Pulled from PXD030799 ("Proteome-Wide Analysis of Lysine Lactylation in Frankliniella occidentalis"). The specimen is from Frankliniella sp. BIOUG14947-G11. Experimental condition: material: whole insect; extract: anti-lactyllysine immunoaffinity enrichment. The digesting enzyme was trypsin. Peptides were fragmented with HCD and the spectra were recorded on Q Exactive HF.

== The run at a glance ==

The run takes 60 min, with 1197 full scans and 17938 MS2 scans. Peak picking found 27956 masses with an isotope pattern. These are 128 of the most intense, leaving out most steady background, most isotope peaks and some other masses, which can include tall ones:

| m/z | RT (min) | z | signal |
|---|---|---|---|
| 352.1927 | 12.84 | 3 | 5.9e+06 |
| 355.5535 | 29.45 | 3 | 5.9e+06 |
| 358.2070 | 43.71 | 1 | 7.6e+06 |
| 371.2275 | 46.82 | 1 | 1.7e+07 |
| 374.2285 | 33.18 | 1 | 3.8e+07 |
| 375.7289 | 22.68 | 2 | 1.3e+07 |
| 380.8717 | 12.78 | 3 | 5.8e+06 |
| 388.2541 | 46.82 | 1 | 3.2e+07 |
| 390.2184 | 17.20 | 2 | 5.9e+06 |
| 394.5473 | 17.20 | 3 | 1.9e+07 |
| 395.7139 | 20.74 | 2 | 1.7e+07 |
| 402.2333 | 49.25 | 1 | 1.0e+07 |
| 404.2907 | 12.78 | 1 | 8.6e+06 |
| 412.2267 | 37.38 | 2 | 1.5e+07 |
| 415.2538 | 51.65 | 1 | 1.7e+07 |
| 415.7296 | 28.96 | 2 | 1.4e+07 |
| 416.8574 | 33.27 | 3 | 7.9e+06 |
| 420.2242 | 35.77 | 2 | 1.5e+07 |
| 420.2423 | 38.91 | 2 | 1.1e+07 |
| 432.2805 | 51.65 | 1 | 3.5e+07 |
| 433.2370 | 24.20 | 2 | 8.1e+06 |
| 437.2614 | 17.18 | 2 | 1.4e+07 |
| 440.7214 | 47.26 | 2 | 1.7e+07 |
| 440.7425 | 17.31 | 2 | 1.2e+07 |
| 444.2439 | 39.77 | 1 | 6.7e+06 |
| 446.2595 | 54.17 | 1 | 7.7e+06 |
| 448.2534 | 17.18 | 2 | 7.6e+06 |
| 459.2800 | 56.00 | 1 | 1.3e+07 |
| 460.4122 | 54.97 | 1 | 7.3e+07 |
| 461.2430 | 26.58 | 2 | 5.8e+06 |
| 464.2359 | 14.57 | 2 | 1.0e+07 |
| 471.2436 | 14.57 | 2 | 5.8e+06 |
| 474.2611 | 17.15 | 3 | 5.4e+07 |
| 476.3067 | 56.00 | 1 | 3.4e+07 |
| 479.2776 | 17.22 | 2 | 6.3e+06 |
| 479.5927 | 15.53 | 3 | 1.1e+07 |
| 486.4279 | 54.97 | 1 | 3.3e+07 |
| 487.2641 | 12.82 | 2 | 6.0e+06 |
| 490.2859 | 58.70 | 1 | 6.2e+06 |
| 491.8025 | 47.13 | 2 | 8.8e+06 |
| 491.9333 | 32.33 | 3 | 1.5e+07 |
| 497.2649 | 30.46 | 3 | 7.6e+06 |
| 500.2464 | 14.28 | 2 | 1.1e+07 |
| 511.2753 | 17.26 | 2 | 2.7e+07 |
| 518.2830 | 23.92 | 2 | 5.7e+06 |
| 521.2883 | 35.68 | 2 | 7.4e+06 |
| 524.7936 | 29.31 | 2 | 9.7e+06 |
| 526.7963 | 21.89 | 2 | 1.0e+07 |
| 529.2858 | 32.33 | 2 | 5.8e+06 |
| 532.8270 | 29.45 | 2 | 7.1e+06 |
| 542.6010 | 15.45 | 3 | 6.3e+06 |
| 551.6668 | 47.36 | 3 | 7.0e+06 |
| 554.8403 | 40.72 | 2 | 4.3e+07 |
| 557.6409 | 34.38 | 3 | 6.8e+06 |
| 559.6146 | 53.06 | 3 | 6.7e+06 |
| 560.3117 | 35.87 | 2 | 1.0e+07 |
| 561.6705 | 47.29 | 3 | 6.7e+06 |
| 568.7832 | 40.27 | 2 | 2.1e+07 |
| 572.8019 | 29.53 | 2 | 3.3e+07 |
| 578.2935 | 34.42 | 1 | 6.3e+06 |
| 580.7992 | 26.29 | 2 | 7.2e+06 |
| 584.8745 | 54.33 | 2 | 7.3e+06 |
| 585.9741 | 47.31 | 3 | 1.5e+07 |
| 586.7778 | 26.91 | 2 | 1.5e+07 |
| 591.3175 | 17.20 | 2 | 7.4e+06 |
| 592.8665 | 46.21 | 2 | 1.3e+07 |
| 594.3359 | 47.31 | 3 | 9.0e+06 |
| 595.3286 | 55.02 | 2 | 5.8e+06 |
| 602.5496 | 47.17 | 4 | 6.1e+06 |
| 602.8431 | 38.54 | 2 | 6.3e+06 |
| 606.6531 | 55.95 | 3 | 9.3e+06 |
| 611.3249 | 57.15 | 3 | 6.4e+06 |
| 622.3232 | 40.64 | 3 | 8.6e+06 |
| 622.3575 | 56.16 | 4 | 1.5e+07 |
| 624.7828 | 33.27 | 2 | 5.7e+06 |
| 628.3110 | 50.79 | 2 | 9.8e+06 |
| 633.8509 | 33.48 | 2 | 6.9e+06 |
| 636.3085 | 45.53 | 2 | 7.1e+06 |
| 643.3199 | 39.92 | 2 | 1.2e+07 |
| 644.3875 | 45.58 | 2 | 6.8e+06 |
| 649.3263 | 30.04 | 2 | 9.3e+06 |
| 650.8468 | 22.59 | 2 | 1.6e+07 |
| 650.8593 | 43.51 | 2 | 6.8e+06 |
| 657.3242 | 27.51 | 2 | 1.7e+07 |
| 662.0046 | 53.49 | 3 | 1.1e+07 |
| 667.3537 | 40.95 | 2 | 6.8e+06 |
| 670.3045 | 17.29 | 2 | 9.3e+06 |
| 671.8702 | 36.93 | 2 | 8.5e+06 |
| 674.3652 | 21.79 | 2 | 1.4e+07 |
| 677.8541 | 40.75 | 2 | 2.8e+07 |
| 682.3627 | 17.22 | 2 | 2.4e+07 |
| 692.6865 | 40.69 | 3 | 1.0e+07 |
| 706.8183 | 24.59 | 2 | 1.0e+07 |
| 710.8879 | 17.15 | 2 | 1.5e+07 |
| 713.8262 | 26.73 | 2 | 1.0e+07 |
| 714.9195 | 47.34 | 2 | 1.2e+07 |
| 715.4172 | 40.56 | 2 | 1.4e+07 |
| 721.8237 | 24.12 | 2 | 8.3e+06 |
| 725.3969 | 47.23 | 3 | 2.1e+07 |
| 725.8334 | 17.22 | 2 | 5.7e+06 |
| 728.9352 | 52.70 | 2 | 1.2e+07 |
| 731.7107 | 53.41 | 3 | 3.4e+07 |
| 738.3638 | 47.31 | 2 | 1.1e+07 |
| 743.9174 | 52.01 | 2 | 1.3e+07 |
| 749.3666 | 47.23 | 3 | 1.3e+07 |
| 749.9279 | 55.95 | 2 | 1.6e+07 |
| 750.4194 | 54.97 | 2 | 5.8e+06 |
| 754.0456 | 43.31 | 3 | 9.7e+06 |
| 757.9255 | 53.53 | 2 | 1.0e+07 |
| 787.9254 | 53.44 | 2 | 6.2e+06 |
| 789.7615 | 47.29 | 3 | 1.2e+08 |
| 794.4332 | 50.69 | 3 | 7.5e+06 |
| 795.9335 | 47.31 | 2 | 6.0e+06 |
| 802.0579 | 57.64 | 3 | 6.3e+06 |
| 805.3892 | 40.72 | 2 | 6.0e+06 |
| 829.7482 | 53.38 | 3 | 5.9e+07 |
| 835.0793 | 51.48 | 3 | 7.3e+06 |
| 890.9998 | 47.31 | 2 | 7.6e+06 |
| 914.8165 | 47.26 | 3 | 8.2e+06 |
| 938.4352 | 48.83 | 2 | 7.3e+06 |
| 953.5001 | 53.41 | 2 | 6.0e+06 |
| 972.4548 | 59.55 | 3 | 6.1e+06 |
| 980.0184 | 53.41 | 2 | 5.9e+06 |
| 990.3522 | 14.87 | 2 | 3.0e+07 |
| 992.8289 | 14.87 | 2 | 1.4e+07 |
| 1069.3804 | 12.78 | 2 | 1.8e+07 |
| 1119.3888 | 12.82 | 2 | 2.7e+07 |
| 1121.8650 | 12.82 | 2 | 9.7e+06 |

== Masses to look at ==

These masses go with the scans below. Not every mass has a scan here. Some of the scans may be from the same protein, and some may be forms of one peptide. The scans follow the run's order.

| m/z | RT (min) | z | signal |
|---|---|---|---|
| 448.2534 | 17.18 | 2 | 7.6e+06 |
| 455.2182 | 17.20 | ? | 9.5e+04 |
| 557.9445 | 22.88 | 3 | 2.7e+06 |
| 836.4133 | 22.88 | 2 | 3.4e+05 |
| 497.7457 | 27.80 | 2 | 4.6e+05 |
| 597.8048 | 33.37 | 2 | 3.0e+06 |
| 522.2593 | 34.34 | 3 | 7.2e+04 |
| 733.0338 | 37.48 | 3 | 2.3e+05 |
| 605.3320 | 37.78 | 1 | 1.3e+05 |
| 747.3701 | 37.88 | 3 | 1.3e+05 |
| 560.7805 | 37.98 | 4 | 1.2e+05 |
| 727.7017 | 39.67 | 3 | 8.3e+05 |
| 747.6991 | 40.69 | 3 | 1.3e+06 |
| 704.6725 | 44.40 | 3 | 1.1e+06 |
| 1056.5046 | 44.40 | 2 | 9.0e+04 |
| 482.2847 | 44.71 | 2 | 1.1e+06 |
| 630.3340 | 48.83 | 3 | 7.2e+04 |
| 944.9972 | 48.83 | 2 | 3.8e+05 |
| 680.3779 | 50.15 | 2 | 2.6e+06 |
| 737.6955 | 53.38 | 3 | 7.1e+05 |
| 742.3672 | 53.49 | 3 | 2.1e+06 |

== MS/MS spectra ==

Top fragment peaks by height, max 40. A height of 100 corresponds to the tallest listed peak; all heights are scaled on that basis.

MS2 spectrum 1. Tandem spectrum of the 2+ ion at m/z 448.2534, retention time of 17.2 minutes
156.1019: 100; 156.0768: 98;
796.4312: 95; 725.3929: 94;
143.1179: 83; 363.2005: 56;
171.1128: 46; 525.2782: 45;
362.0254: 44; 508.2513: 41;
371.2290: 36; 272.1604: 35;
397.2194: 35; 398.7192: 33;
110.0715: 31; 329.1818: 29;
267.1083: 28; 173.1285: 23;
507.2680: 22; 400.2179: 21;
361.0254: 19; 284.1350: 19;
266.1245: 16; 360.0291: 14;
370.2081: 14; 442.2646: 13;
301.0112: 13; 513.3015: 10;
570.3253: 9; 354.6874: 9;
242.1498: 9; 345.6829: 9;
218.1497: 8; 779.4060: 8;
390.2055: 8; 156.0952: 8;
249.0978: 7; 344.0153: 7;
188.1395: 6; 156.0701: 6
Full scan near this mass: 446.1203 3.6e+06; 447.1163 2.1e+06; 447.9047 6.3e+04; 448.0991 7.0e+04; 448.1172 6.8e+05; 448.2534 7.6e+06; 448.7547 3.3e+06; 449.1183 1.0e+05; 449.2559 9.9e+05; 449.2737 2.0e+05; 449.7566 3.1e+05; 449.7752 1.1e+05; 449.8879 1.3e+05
Peptide: VAK[Lactyl]QLQH 90%
Marked peaks: 156.0768 = y1 | 284.1350 = y2 | 397.2194 = y3 | 525.2782 = y4 | 725.3929 = y5 | 363.2005 = y5^2 | 796.4312 = y6 | 398.7192 = y6^2 | 171.1128 = b2 | 371.2290 = b3 | 266.1245 = y2-18 | 267.1083 = y2-17 | 507.2680 = y4-18 | 508.2513 = y4-17 | 354.6874 = y5-17^2 | 779.4060 = y6-17 | 390.2055 = y6-17^2 | 143.1179 = a2 | 242.1498 = int. QL | 272.1604 = int. AK[Lactyl] | 329.1818 = int. K[Lactyl]Q | 370.2081 = int. QLQ | 400.2179 = int. AK[Lactyl]Q | 442.2646 = int. K[Lactyl]QL | 513.3015 = int. AK[Lactyl]QL | 570.3253 = int. K[Lactyl]QLQ | 110.0715 = Imm-H

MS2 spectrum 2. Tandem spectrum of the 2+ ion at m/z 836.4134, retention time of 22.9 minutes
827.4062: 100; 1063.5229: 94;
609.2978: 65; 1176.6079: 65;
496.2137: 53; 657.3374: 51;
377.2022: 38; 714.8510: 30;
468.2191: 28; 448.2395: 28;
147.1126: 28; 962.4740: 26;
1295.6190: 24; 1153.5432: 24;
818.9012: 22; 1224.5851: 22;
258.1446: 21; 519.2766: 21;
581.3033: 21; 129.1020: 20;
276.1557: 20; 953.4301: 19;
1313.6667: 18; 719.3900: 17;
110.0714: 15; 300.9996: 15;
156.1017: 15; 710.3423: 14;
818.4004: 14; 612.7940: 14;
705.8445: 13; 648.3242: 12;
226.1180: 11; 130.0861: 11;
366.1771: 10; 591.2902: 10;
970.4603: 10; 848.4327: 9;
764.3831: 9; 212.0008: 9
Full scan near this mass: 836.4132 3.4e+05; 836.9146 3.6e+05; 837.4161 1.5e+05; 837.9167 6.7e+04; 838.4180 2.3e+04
Peptide: GSVDHLTNEK[Lactyl]AATEK 90%
Marked peaks: 147.1126 = y1 | 276.1557 = y2 | 377.2022 = y3 | 448.2395 = y4 | 519.2766 = y5 | 719.3900 = y6 | 848.4327 = y7 | 962.4740 = y8 | 1063.5229 = y9 | 1176.6079 = y10 | 1313.6667 = y11 | 657.3374 = y11^2 | 714.8510 = y12^2 | 764.3831 = y13^2 | 496.2137 = b5 | 609.2978 = b6 | 710.3423 = b7 | 953.4301 = b9 | 1153.5432 = b10 | 1224.5851 = b11 | 612.7940 = b11^2 | 1295.6190 = b12 | 129.1020 = y1-18 | 130.0861 = y1-17 | 258.1446 = y2-18 | 705.8445 = y12-18^2 | 226.1180 = b3-18 | 591.2902 = b6-18 | 468.2191 = a5 | 581.3033 = a6 | 827.4062 = prec-18^2 | 366.1771 = int. DHL | 110.0714 = Imm-H

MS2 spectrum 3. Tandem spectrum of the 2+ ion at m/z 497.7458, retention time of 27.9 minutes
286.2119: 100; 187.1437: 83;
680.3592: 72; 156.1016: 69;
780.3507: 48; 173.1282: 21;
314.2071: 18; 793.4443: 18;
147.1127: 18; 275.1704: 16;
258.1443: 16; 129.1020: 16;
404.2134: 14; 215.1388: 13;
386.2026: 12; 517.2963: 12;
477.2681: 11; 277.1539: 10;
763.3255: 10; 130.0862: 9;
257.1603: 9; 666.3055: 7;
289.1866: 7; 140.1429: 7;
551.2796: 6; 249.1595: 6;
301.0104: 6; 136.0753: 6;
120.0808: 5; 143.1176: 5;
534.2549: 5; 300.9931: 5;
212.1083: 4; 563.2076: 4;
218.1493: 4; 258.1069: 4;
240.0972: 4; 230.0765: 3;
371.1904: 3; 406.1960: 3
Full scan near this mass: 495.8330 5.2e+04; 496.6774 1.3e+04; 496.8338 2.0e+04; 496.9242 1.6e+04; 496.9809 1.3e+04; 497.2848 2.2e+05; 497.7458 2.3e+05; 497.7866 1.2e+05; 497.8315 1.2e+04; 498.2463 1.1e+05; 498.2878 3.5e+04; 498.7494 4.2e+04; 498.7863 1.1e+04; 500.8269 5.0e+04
Peptide: TLNDFDAAK 99%
Marked peaks: 147.1127 = y1 | 218.1493 = y2 | 289.1866 = y3 | 404.2134 = y4 | 551.2796 = y5 | 666.3055 = y6 | 780.3507 = y7 | 215.1388 = b2 | 129.1020 = y1-18 | 130.0862 = y1-17 | 386.2026 = y4-18 | 534.2549 = y5-17 | 763.3255 = y7-17 | 187.1437 = a2 | 258.1069 = int. DAA | 120.0808 = Imm-F

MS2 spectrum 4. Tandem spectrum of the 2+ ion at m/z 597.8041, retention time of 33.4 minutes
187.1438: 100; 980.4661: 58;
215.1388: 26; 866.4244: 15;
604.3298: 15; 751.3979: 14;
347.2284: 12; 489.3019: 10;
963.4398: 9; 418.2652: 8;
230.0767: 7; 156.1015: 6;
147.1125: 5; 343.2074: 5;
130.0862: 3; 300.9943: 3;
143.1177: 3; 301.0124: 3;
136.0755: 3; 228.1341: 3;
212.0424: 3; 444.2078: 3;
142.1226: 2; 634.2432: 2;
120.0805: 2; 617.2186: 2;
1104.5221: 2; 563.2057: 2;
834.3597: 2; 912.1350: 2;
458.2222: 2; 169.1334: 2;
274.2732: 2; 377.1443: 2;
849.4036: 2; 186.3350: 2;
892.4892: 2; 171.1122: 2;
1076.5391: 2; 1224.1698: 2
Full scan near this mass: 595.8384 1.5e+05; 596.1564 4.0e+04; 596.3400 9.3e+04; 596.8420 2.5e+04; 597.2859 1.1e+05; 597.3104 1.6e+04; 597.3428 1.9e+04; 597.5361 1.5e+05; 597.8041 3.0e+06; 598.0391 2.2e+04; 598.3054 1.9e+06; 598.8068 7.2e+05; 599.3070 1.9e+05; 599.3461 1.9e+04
Compared with scan 3, this peptide measures about 200.12 Da heavier. The peaks in common include that scan's b2 and y1. Shifted by that mass: scan 3's y2 to 418.2652 (y3 here), y3 to 489.3019 (y4 here), y4 to 604.3298 (y5 here), y5 to 751.3979 (y6 here), y6 to 866.4244 (y7 here).
Peptide: TLNDFDAAK[Lactyl]K 90%
Marked peaks: 147.1125 = y1 | 347.2284 = y2 | 418.2652 = y3 | 489.3019 = y4 | 604.3298 = y5 | 751.3979 = y6 | 866.4244 = y7 | 980.4661 = y8 | 215.1388 = b2 | 444.2078 = b4 | 130.0862 = y1-17 | 849.4036 = y7-17 | 963.4398 = y8-17 | 187.1438 = a2 | 228.1341 = int. LN | 230.0767 = int. ND | 377.1443 = int. NDF | 458.2222 = int. DAAK[Lactyl] | 120.0805 = Imm-F

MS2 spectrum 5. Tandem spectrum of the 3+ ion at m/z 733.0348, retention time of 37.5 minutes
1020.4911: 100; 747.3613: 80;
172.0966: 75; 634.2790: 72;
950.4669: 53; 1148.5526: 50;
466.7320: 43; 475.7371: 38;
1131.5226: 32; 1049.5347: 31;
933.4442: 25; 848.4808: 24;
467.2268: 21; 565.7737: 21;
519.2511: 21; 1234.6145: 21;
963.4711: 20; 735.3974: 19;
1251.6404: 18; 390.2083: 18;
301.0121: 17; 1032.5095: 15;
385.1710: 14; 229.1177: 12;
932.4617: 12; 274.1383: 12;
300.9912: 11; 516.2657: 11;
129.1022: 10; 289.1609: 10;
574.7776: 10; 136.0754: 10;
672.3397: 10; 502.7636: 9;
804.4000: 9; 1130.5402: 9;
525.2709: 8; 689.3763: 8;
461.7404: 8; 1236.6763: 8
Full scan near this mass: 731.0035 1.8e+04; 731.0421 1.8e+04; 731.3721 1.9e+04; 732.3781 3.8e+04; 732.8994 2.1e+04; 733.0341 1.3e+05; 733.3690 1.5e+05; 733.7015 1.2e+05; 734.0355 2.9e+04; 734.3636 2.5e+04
Peptide: QLQHSLNEVQ[Deamidated]GK[hydroxyisobutyryl]LDETNR at M+1 35%
Marked peaks: 289.1609 = y2 | 390.2083 = y3 | 519.2511 = y4 | 634.2790 = y5 | 747.3613 = y6 | 950.4669 = b8 | 475.7371 = b8^2 | 1049.5347 = b9 | 525.2709 = b9^2 | 1130.5402 = y9-17 | 565.7737 = y9-17^2 | 689.3763 = b6-18 | 804.4000 = b7-17 | 932.4617 = b8-18 | 933.4442 = b8-17 | 466.7320 = b8-18^2 | 467.2268 = b8-17^2 | 1032.5095 = b9-17 | 516.2657 = b9-18^2 | 229.1177 = int. EV

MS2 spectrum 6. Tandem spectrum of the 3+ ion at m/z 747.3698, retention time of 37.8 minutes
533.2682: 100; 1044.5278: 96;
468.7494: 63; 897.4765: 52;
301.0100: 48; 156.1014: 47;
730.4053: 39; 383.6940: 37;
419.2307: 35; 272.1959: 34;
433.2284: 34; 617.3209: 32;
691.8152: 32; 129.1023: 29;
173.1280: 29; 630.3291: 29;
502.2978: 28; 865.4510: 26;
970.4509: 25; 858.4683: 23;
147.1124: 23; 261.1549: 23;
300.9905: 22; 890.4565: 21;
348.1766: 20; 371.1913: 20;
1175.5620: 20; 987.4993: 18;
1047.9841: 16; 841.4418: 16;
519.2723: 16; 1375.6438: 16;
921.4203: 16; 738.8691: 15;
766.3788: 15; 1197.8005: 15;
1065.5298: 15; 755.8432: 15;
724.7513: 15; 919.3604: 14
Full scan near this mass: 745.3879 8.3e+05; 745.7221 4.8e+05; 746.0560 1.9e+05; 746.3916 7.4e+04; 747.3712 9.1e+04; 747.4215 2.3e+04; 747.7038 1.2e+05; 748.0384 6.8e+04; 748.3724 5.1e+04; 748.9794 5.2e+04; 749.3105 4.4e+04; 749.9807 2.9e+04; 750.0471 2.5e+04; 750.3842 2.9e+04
Peptide: KK[Lactyl]HNDAVAEMGEQIDQLNK 45%; K[Lactyl]KHNDAVAEMGEQIDQLNK 40%
Marked peaks (best match): 147.1124 = y1 | 261.1549 = y2 | 502.2978 = y4 | 617.3209 = y5 | 730.4053 = y6 | 858.4683 = y7 | 987.4993 = y8 | 1044.5278 = y9 | 1175.5620 = y10 | 1375.6438 = y12 | 348.1766 = b5^2 | 766.3788 = b6 | 383.6940 = b6^2 | 865.4510 = b7 | 433.2284 = b7^2 | 468.7494 = b8^2 | 1065.5298 = b9 | 533.2682 = b9^2 | 691.8152 = b12^2 | 755.8432 = b13^2 | 129.1023 = y1-18 | 841.4418 = y7-17 | 1047.9841 = y18-17^2 | 371.1913 = int. EQI

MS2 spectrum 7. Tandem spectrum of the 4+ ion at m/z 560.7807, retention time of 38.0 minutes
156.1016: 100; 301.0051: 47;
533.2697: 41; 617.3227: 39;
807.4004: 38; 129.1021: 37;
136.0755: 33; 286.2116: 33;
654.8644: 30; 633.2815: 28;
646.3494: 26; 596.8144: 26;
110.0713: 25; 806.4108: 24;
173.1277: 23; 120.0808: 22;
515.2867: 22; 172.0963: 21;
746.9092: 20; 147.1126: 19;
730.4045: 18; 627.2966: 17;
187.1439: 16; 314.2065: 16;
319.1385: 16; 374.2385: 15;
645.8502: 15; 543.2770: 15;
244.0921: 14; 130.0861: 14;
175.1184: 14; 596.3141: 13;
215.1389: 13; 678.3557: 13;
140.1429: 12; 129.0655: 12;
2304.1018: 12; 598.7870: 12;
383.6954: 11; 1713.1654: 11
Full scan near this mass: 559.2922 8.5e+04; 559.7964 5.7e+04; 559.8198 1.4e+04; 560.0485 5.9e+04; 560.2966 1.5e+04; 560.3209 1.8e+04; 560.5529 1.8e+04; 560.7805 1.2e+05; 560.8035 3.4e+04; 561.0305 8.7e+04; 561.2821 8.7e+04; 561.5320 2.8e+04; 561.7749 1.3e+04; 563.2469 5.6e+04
Peptide: K[Lactyl]KHNDAVAEMGEQIDQLNK 35%; KK[Lactyl]HNDAVAEMGEQIDQLNK 5%
Marked peaks (best match): 147.1126 = y1 | 374.2385 = y3 | 617.3227 = y5 | 730.4045 = y6 | 383.6954 = b6^2 | 533.2697 = b9^2 | 598.7870 = b10^2 | 627.2966 = b11^2 | 129.1021 = y1-18 | 130.0861 = y1-17 | 173.1277 = a1 | 110.0713 = Imm-H

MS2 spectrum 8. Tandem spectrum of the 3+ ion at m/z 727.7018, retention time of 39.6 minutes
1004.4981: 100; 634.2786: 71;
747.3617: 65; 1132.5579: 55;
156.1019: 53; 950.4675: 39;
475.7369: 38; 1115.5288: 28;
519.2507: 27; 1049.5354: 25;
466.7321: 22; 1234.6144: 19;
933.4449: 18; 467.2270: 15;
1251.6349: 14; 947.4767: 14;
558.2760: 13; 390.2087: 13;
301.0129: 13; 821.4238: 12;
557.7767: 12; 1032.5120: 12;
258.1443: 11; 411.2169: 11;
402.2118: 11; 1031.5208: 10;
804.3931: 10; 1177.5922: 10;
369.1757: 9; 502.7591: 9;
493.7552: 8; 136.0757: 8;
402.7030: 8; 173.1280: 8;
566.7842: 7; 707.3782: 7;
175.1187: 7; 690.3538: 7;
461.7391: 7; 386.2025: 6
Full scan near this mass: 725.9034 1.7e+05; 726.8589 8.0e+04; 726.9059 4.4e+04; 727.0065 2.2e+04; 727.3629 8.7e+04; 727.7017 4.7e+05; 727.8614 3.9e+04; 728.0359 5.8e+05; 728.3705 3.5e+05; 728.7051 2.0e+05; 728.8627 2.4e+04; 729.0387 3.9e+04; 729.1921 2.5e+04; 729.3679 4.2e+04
Peptide: QLQHSLNEVQGK[Lactyl]LDETNR 90%
Marked peaks: 175.1187 = y1 | 390.2087 = y3 | 519.2507 = y4 | 634.2786 = y5 | 747.3617 = y6 | 947.4767 = y7 | 1004.4981 = y8 | 1132.5579 = y9 | 566.7842 = y9^2 | 707.3782 = b6 | 821.4238 = b7 | 411.2169 = b7^2 | 950.4675 = b8 | 475.7369 = b8^2 | 1049.5354 = b9 | 1177.5922 = b10 | 1234.6144 = b11 | 1115.5288 = y9-17 | 557.7767 = y9-18^2 | 690.3538 = b6-17 | 804.3931 = b7-17 | 402.2118 = b7-18^2 | 402.7030 = b7-17^2 | 933.4449 = b8-17 | 466.7321 = b8-18^2 | 467.2270 = b8-17^2 | 1031.5208 = b9-18 | 1032.5120 = b9-17 | 258.1443 = int. GK[Lactyl] | 386.2025 = int. QGK[Lactyl] | 558.2760 = int. K[Lactyl]LDE

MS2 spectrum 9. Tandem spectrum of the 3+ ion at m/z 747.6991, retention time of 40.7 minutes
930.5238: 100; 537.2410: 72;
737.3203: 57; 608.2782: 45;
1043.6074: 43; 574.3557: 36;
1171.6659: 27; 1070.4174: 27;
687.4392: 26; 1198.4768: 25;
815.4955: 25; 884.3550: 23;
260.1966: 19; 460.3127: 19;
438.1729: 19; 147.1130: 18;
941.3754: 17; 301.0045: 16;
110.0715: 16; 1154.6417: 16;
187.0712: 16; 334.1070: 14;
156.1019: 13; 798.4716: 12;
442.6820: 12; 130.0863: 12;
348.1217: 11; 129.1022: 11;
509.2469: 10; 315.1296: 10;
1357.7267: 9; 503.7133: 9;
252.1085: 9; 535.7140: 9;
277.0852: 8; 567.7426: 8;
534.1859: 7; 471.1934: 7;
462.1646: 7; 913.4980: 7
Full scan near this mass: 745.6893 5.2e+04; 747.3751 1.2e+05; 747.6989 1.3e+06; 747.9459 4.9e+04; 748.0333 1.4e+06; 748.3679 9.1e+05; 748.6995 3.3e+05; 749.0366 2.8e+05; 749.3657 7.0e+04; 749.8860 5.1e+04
Peptide: HNDAVAEM[Oxidation]GEQIDQLNK[Lactyl]LK 90%
Marked peaks: 147.1130 = y1 | 260.1966 = y2 | 460.3127 = y3 | 574.3557 = y4 | 687.4392 = y5 | 815.4955 = y6 | 930.5238 = y7 | 1043.6074 = y8 | 1171.6659 = y9 | 1357.7267 = y11 | 252.1085 = b2 | 438.1729 = b4 | 537.2410 = b5 | 608.2782 = b6 | 737.3203 = b7 | 884.3550 = b8 | 442.6820 = b8^2 | 941.3754 = b9 | 471.1934 = b9^2 | 1070.4174 = b10 | 535.7140 = b10^2 | 1198.4768 = b11 | 129.1022 = y1-18 | 130.0863 = y1-17 | 798.4716 = y6-17 | 913.4980 = y7-17 | 1154.6417 = y9-17 | 509.2469 = a5 | 187.0712 = int. DA | 277.0852 = int. EM[Oxidation] | 315.1296 = int. GEQ | 334.1070 = int. EM[Oxidation]G | 348.1217 = int. AEM[Oxidation] | 462.1646 = int. M[Oxidation]GEQ | 110.0715 = Imm-H

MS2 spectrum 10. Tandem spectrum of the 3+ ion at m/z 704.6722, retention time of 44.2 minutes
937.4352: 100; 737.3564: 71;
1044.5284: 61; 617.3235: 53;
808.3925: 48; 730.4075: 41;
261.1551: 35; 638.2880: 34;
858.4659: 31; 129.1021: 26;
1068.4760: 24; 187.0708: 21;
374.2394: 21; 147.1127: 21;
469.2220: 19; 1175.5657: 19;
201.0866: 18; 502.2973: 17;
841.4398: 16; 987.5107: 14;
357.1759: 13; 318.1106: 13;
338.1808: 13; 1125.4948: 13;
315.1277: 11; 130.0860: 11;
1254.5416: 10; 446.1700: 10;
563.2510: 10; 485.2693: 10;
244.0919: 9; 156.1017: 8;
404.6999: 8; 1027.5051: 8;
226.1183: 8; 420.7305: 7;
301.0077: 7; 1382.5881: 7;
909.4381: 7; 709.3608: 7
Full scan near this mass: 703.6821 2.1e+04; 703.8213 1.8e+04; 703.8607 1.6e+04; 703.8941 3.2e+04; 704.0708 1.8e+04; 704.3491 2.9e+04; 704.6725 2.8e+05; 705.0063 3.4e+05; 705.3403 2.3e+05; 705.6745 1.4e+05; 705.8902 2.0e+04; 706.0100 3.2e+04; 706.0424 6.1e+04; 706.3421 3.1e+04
Peptide: K[Lactyl]HNDAVAEMGEQIDQLNK 90%
Marked peaks: 147.1127 = y1 | 261.1551 = y2 | 374.2394 = y3 | 502.2973 = y4 | 617.3235 = y5 | 730.4075 = y6 | 858.4659 = y7 | 987.5107 = y8 | 1044.5284 = y9 | 1175.5657 = y10 | 338.1808 = b2 | 638.2880 = b5 | 737.3564 = b6 | 808.3925 = b7 | 404.6999 = b7^2 | 937.4352 = b8 | 469.2220 = b8^2 | 1068.4760 = b9 | 1125.4948 = b10 | 563.2510 = b10^2 | 1254.5416 = b11 | 1382.5881 = b12 | 129.1021 = y1-18 | 130.0860 = y1-17 | 485.2693 = y4-17 | 841.4398 = y7-17 | 420.7305 = y7-18^2 | 1027.5051 = y9-17 | 709.3608 = a6 | 909.4381 = a8 | 187.0708 = int. DA | 201.0866 = int. AE | 244.0919 = int. DQ | 315.1277 = int. GEQ | 318.1106 = int. EMG | 357.1759 = int. QID | 446.1700 = int. MGEQ

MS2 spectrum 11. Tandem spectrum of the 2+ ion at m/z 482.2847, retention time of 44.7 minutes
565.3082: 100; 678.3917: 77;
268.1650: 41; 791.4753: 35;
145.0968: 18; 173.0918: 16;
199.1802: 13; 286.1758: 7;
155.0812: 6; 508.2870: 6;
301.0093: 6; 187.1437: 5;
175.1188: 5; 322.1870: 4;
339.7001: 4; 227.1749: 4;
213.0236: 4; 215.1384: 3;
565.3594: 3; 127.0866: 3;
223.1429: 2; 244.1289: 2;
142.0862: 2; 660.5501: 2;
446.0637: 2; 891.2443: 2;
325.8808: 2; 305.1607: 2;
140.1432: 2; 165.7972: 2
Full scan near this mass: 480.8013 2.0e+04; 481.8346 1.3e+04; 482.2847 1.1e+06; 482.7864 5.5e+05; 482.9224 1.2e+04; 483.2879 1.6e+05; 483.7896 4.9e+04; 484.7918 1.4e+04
Peptide: ATLLGK[Carboxymethyl]FR 75%
Marked peaks: 175.1188 = y1 | 322.1870 = y2 | 508.2870 = y3 | 565.3082 = y4 | 678.3917 = y5 | 339.7001 = y5^2 | 791.4753 = y6 | 173.0918 = b2 | 286.1758 = b3 | 305.1607 = y2-17 | 155.0812 = b2-18 | 268.1650 = b3-18 | 145.0968 = a2 | 187.1437 = int. TL-28 | 199.1802 = int. LL-28 | 215.1384 = int. TL | 227.1749 = int. LL | 244.1289 = int. GK[Carboxymethyl]

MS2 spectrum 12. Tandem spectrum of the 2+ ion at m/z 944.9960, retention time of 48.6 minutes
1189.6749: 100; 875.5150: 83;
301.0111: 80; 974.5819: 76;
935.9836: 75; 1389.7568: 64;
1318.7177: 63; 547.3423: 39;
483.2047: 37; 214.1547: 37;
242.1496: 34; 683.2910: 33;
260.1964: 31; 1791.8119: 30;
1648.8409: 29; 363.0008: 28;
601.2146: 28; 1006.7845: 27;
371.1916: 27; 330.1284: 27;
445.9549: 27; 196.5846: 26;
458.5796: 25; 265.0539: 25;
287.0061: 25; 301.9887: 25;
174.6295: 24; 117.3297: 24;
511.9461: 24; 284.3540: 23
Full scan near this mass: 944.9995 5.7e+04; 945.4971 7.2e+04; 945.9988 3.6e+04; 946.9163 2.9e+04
Peptide: QLEEAESQVSQLSK[Lactyl]LK 90%
Marked peaks: 260.1964 = y2 | 547.3423 = y4 | 875.5150 = y7 | 974.5819 = y8 | 1189.6749 = y10 | 1318.7177 = y11 | 1389.7568 = y12 | 242.1496 = b2 | 371.1916 = b3 | 483.2047 = b4-17 | 683.2910 = b6-17 | 214.1547 = a2 | 935.9836 = prec-18^2 | 330.1284 = int. EEA

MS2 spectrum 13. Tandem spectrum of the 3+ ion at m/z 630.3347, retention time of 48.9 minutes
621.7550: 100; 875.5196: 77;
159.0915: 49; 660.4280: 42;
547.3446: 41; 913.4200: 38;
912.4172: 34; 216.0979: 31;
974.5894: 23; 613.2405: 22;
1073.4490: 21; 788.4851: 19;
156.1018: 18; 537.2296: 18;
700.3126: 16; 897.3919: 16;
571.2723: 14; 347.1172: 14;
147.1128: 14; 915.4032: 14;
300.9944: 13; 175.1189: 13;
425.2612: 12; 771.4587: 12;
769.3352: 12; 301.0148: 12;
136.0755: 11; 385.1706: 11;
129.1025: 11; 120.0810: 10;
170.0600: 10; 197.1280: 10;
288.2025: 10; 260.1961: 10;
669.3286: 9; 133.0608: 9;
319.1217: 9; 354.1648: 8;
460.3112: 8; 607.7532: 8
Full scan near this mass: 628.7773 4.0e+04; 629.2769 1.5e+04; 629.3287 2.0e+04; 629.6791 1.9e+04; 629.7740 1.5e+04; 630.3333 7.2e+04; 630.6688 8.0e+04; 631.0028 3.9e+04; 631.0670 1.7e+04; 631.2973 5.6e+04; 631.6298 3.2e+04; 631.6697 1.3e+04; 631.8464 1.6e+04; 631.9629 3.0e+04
The same neutral mass as scan 12, at another charge and at about the same time. Recurring here: scan 12's y2, y4, y7 and y8.
Peptide: QLEEAESQVSQLSK[Lactyl]LK 90%
Marked peaks: 147.1128 = y1 | 260.1961 = y2 | 460.3112 = y3 | 547.3446 = y4 | 660.4280 = y5 | 788.4851 = y6 | 875.5196 = y7 | 974.5894 = y8 | 571.2723 = b5 | 700.3126 = b6 | 915.4032 = b8 | 129.1025 = y1-18 | 771.4587 = y6-17 | 354.1648 = b3-17 | 769.3352 = b7-18 | 897.3919 = b8-18

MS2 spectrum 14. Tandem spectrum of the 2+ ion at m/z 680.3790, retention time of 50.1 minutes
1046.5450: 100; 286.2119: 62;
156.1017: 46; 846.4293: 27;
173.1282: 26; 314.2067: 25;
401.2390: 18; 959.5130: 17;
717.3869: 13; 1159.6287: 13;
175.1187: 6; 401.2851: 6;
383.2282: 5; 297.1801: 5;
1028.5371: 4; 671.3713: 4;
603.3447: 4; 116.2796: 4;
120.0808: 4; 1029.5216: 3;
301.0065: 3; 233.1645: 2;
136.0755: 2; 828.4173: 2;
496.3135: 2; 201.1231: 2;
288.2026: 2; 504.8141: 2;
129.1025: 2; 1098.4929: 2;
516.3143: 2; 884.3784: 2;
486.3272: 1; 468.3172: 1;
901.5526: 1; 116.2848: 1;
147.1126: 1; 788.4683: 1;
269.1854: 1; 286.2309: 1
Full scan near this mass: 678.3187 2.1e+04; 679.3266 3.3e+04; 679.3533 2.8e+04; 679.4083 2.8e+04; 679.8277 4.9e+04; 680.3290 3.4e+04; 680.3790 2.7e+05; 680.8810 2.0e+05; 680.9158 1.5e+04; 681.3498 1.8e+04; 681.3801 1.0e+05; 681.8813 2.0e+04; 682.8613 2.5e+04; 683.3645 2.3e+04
Peptide: K[Lactyl]LSIENSDLLR 90%
Marked peaks: 175.1187 = y1 | 288.2026 = y2 | 401.2851 = y3 | 516.3143 = y4 | 603.3447 = y5 | 717.3869 = y6 | 846.4293 = y7 | 959.5130 = y8 | 1046.5450 = y9 | 1159.6287 = y10 | 314.2067 = b2 | 401.2390 = b3 | 828.4173 = y7-18 | 1028.5371 = y9-18 | 1029.5216 = y9-17 | 297.1801 = b2-17 | 383.2282 = b3-18 | 496.3135 = b4-18 | 173.1282 = a1 | 286.2119 = a2 | 671.3713 = prec-18^2 | 201.1231 = int. LS

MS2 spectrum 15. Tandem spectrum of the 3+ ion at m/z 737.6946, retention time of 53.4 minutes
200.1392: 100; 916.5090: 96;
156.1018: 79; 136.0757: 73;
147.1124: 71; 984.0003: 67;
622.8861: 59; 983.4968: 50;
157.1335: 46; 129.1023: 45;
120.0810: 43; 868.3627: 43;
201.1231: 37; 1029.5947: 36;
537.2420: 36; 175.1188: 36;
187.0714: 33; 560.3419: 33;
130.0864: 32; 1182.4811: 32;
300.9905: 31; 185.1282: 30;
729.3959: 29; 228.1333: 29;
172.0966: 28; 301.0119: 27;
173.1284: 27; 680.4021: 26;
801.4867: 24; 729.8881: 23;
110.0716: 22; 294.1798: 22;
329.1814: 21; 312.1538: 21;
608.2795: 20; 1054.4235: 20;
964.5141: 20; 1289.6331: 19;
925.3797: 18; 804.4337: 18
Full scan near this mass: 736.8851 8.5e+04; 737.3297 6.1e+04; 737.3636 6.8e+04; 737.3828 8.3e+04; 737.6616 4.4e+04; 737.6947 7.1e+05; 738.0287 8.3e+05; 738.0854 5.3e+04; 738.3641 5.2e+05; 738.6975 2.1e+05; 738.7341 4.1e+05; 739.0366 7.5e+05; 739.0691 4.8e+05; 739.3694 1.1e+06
Relative to scan 9, the neutral mass is about 30.01 Da lighter. Shared peaks include that scan's b5, b6 and y1.
Peptide: HNDAVAEMGEQIDQLNK[Carboxymethyl]LK 70%
Marked peaks: 147.1124 = y1 | 560.3419 = y4 | 801.4867 = y6 | 916.5090 = y7 | 1029.5947 = y8 | 537.2420 = b5 | 608.2795 = b6 | 868.3627 = b8 | 925.3797 = b9 | 1054.4235 = b10 | 1182.4811 = b11 | 129.1023 = y1-18 | 130.0864 = y1-17 | 110.0716 = Imm-H

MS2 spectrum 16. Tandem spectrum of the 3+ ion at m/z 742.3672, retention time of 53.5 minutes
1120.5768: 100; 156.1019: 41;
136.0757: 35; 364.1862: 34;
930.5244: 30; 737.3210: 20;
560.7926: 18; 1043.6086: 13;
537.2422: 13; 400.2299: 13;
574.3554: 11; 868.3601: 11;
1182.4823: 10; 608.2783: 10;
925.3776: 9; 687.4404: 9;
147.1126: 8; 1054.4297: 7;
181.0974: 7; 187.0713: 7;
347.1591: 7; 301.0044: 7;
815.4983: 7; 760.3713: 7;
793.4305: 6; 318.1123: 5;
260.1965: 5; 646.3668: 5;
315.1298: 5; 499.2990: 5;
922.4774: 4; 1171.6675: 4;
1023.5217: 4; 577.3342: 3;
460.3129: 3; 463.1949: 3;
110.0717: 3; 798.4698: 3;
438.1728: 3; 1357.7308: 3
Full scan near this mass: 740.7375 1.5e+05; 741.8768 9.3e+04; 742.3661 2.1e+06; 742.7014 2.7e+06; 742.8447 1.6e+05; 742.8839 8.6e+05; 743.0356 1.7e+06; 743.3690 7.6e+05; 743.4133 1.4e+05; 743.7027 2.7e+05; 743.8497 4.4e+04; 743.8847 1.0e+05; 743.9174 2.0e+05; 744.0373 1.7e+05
Against scan 9, the neutral mass is about 16.00 Da lighter. Shared peaks include that scan's y3, y4, y5, y6, y7, y8, y9 and y11. Moved by the same mass, divided by the ion's charge: that scan's b8 to 868.3601, b9 to 925.3776, b9^2 to 463.1949, b10 to 1054.4297, b11 to 1182.4823.
Peptide: HNDAVAEMGEQIDQLNK[Lactyl]LK 90%
Marked peaks: 147.1126 = y1 | 260.1965 = y2 | 460.3129 = y3 | 574.3554 = y4 | 687.4404 = y5 | 815.4983 = y6 | 930.5244 = y7 | 1043.6086 = y8 | 1171.6675 = y9 | 1357.7308 = y11 | 438.1728 = b4 | 537.2422 = b5 | 608.2783 = b6 | 737.3210 = b7 | 868.3601 = b8 | 925.3776 = b9 | 463.1949 = b9^2 | 1054.4297 = b10 | 1182.4823 = b11 | 798.4698 = y6-17 | 577.3342 = y9-18^2 | 315.1298 = int. GEQ | 318.1123 = int. EMG | 110.0717 = Imm-H

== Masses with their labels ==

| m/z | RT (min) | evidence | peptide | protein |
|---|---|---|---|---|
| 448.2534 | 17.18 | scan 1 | VAK[Lactyl]QLQH | Myosin heavy chain, muscle isoform X3 (A0A9C6X1S5) |
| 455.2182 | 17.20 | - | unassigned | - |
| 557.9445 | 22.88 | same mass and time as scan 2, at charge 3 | GSVDHLTNEK[Lactyl]AATEK | Myosin heavy chain, muscle isoform X3 (A0A9C6X1S5) |
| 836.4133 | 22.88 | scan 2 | GSVDHLTNEK[Lactyl]AATEK | Myosin heavy chain, muscle isoform X3 (A0A9C6X1S5) |
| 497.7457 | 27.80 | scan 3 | TLNDFDAAK | Myosin heavy chain, muscle isoform X3 (A0A9C6X1S5) |
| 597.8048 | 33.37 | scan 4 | TLNDFDAAK[Lactyl]K | Myosin heavy chain, muscle isoform X3 (A0A9C6X1S5) |
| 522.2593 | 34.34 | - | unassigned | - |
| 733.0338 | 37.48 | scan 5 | QLQHSLNEVQ[Deamidated]GK[hydroxyisobutyryl]LDETNR at M+1 (only a guess) | Myosin heavy chain, muscle isoform X3 (A0A9C6X1S5), if the peptide is right |
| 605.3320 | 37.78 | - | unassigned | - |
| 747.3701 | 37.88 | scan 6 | KK[Lactyl]HNDAVAEMGEQIDQLNK (site uncertain) | Myosin heavy chain, muscle isoform X3 (A0A9C6X1S5) |
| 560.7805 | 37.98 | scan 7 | K[Lactyl]KHNDAVAEMGEQIDQLNK (only a guess) | Myosin heavy chain, muscle isoform X3 (A0A9C6X1S5), if the peptide is right |
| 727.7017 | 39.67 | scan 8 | QLQHSLNEVQGK[Lactyl]LDETNR | Myosin heavy chain, muscle isoform X3 (A0A9C6X1S5) |
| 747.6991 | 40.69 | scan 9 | HNDAVAEM[Oxidation]GEQIDQLNK[Lactyl]LK | Myosin heavy chain, muscle isoform X3 (A0A9C6X1S5) |
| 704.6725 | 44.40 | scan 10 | K[Lactyl]HNDAVAEMGEQIDQLNK | Myosin heavy chain, muscle isoform X3 (A0A9C6X1S5) |
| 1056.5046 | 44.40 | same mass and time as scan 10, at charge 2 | K[Lactyl]HNDAVAEMGEQIDQLNK | Myosin heavy chain, muscle isoform X3 (A0A9C6X1S5) |
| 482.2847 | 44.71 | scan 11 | ATLLGK[Carboxymethyl]FR (uncertain) | Myosin heavy chain, muscle isoform X3 (A0A9C6X1S5), if the peptide is right |
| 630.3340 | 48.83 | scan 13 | QLEEAESQVSQLSK[Lactyl]LK | Myosin heavy chain, muscle isoform X3 (A0A9C6X1S5) |
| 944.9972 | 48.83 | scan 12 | QLEEAESQVSQLSK[Lactyl]LK | Myosin heavy chain, muscle isoform X3 (A0A9C6X1S5) |
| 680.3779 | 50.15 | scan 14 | K[Lactyl]LSIENSDLLR | Myosin heavy chain, muscle isoform X3 (A0A9C6X1S5) |
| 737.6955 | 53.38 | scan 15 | HNDAVAEMGEQIDQLNK[Carboxymethyl]LK (uncertain) | Myosin heavy chain, muscle isoform X3 (A0A9C6X1S5), if the peptide is right |
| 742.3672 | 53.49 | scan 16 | HNDAVAEMGEQIDQLNK[Lactyl]LK | Myosin heavy chain, muscle isoform X3 (A0A9C6X1S5) |

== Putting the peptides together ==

- Scans 1, 2, 3, 4, 6, 8, 9, 10, 12, 13, 14 and 16: 10 peptides of Myosin heavy chain, muscle isoform X3 (LOC113201709, A0A9C6X1S5, Frankliniella occidentalis). These scans cover residues 1200-1220 and 1239-1311 of its 1968 residues. Scans 5, 7, 11 and 15 may belong here too.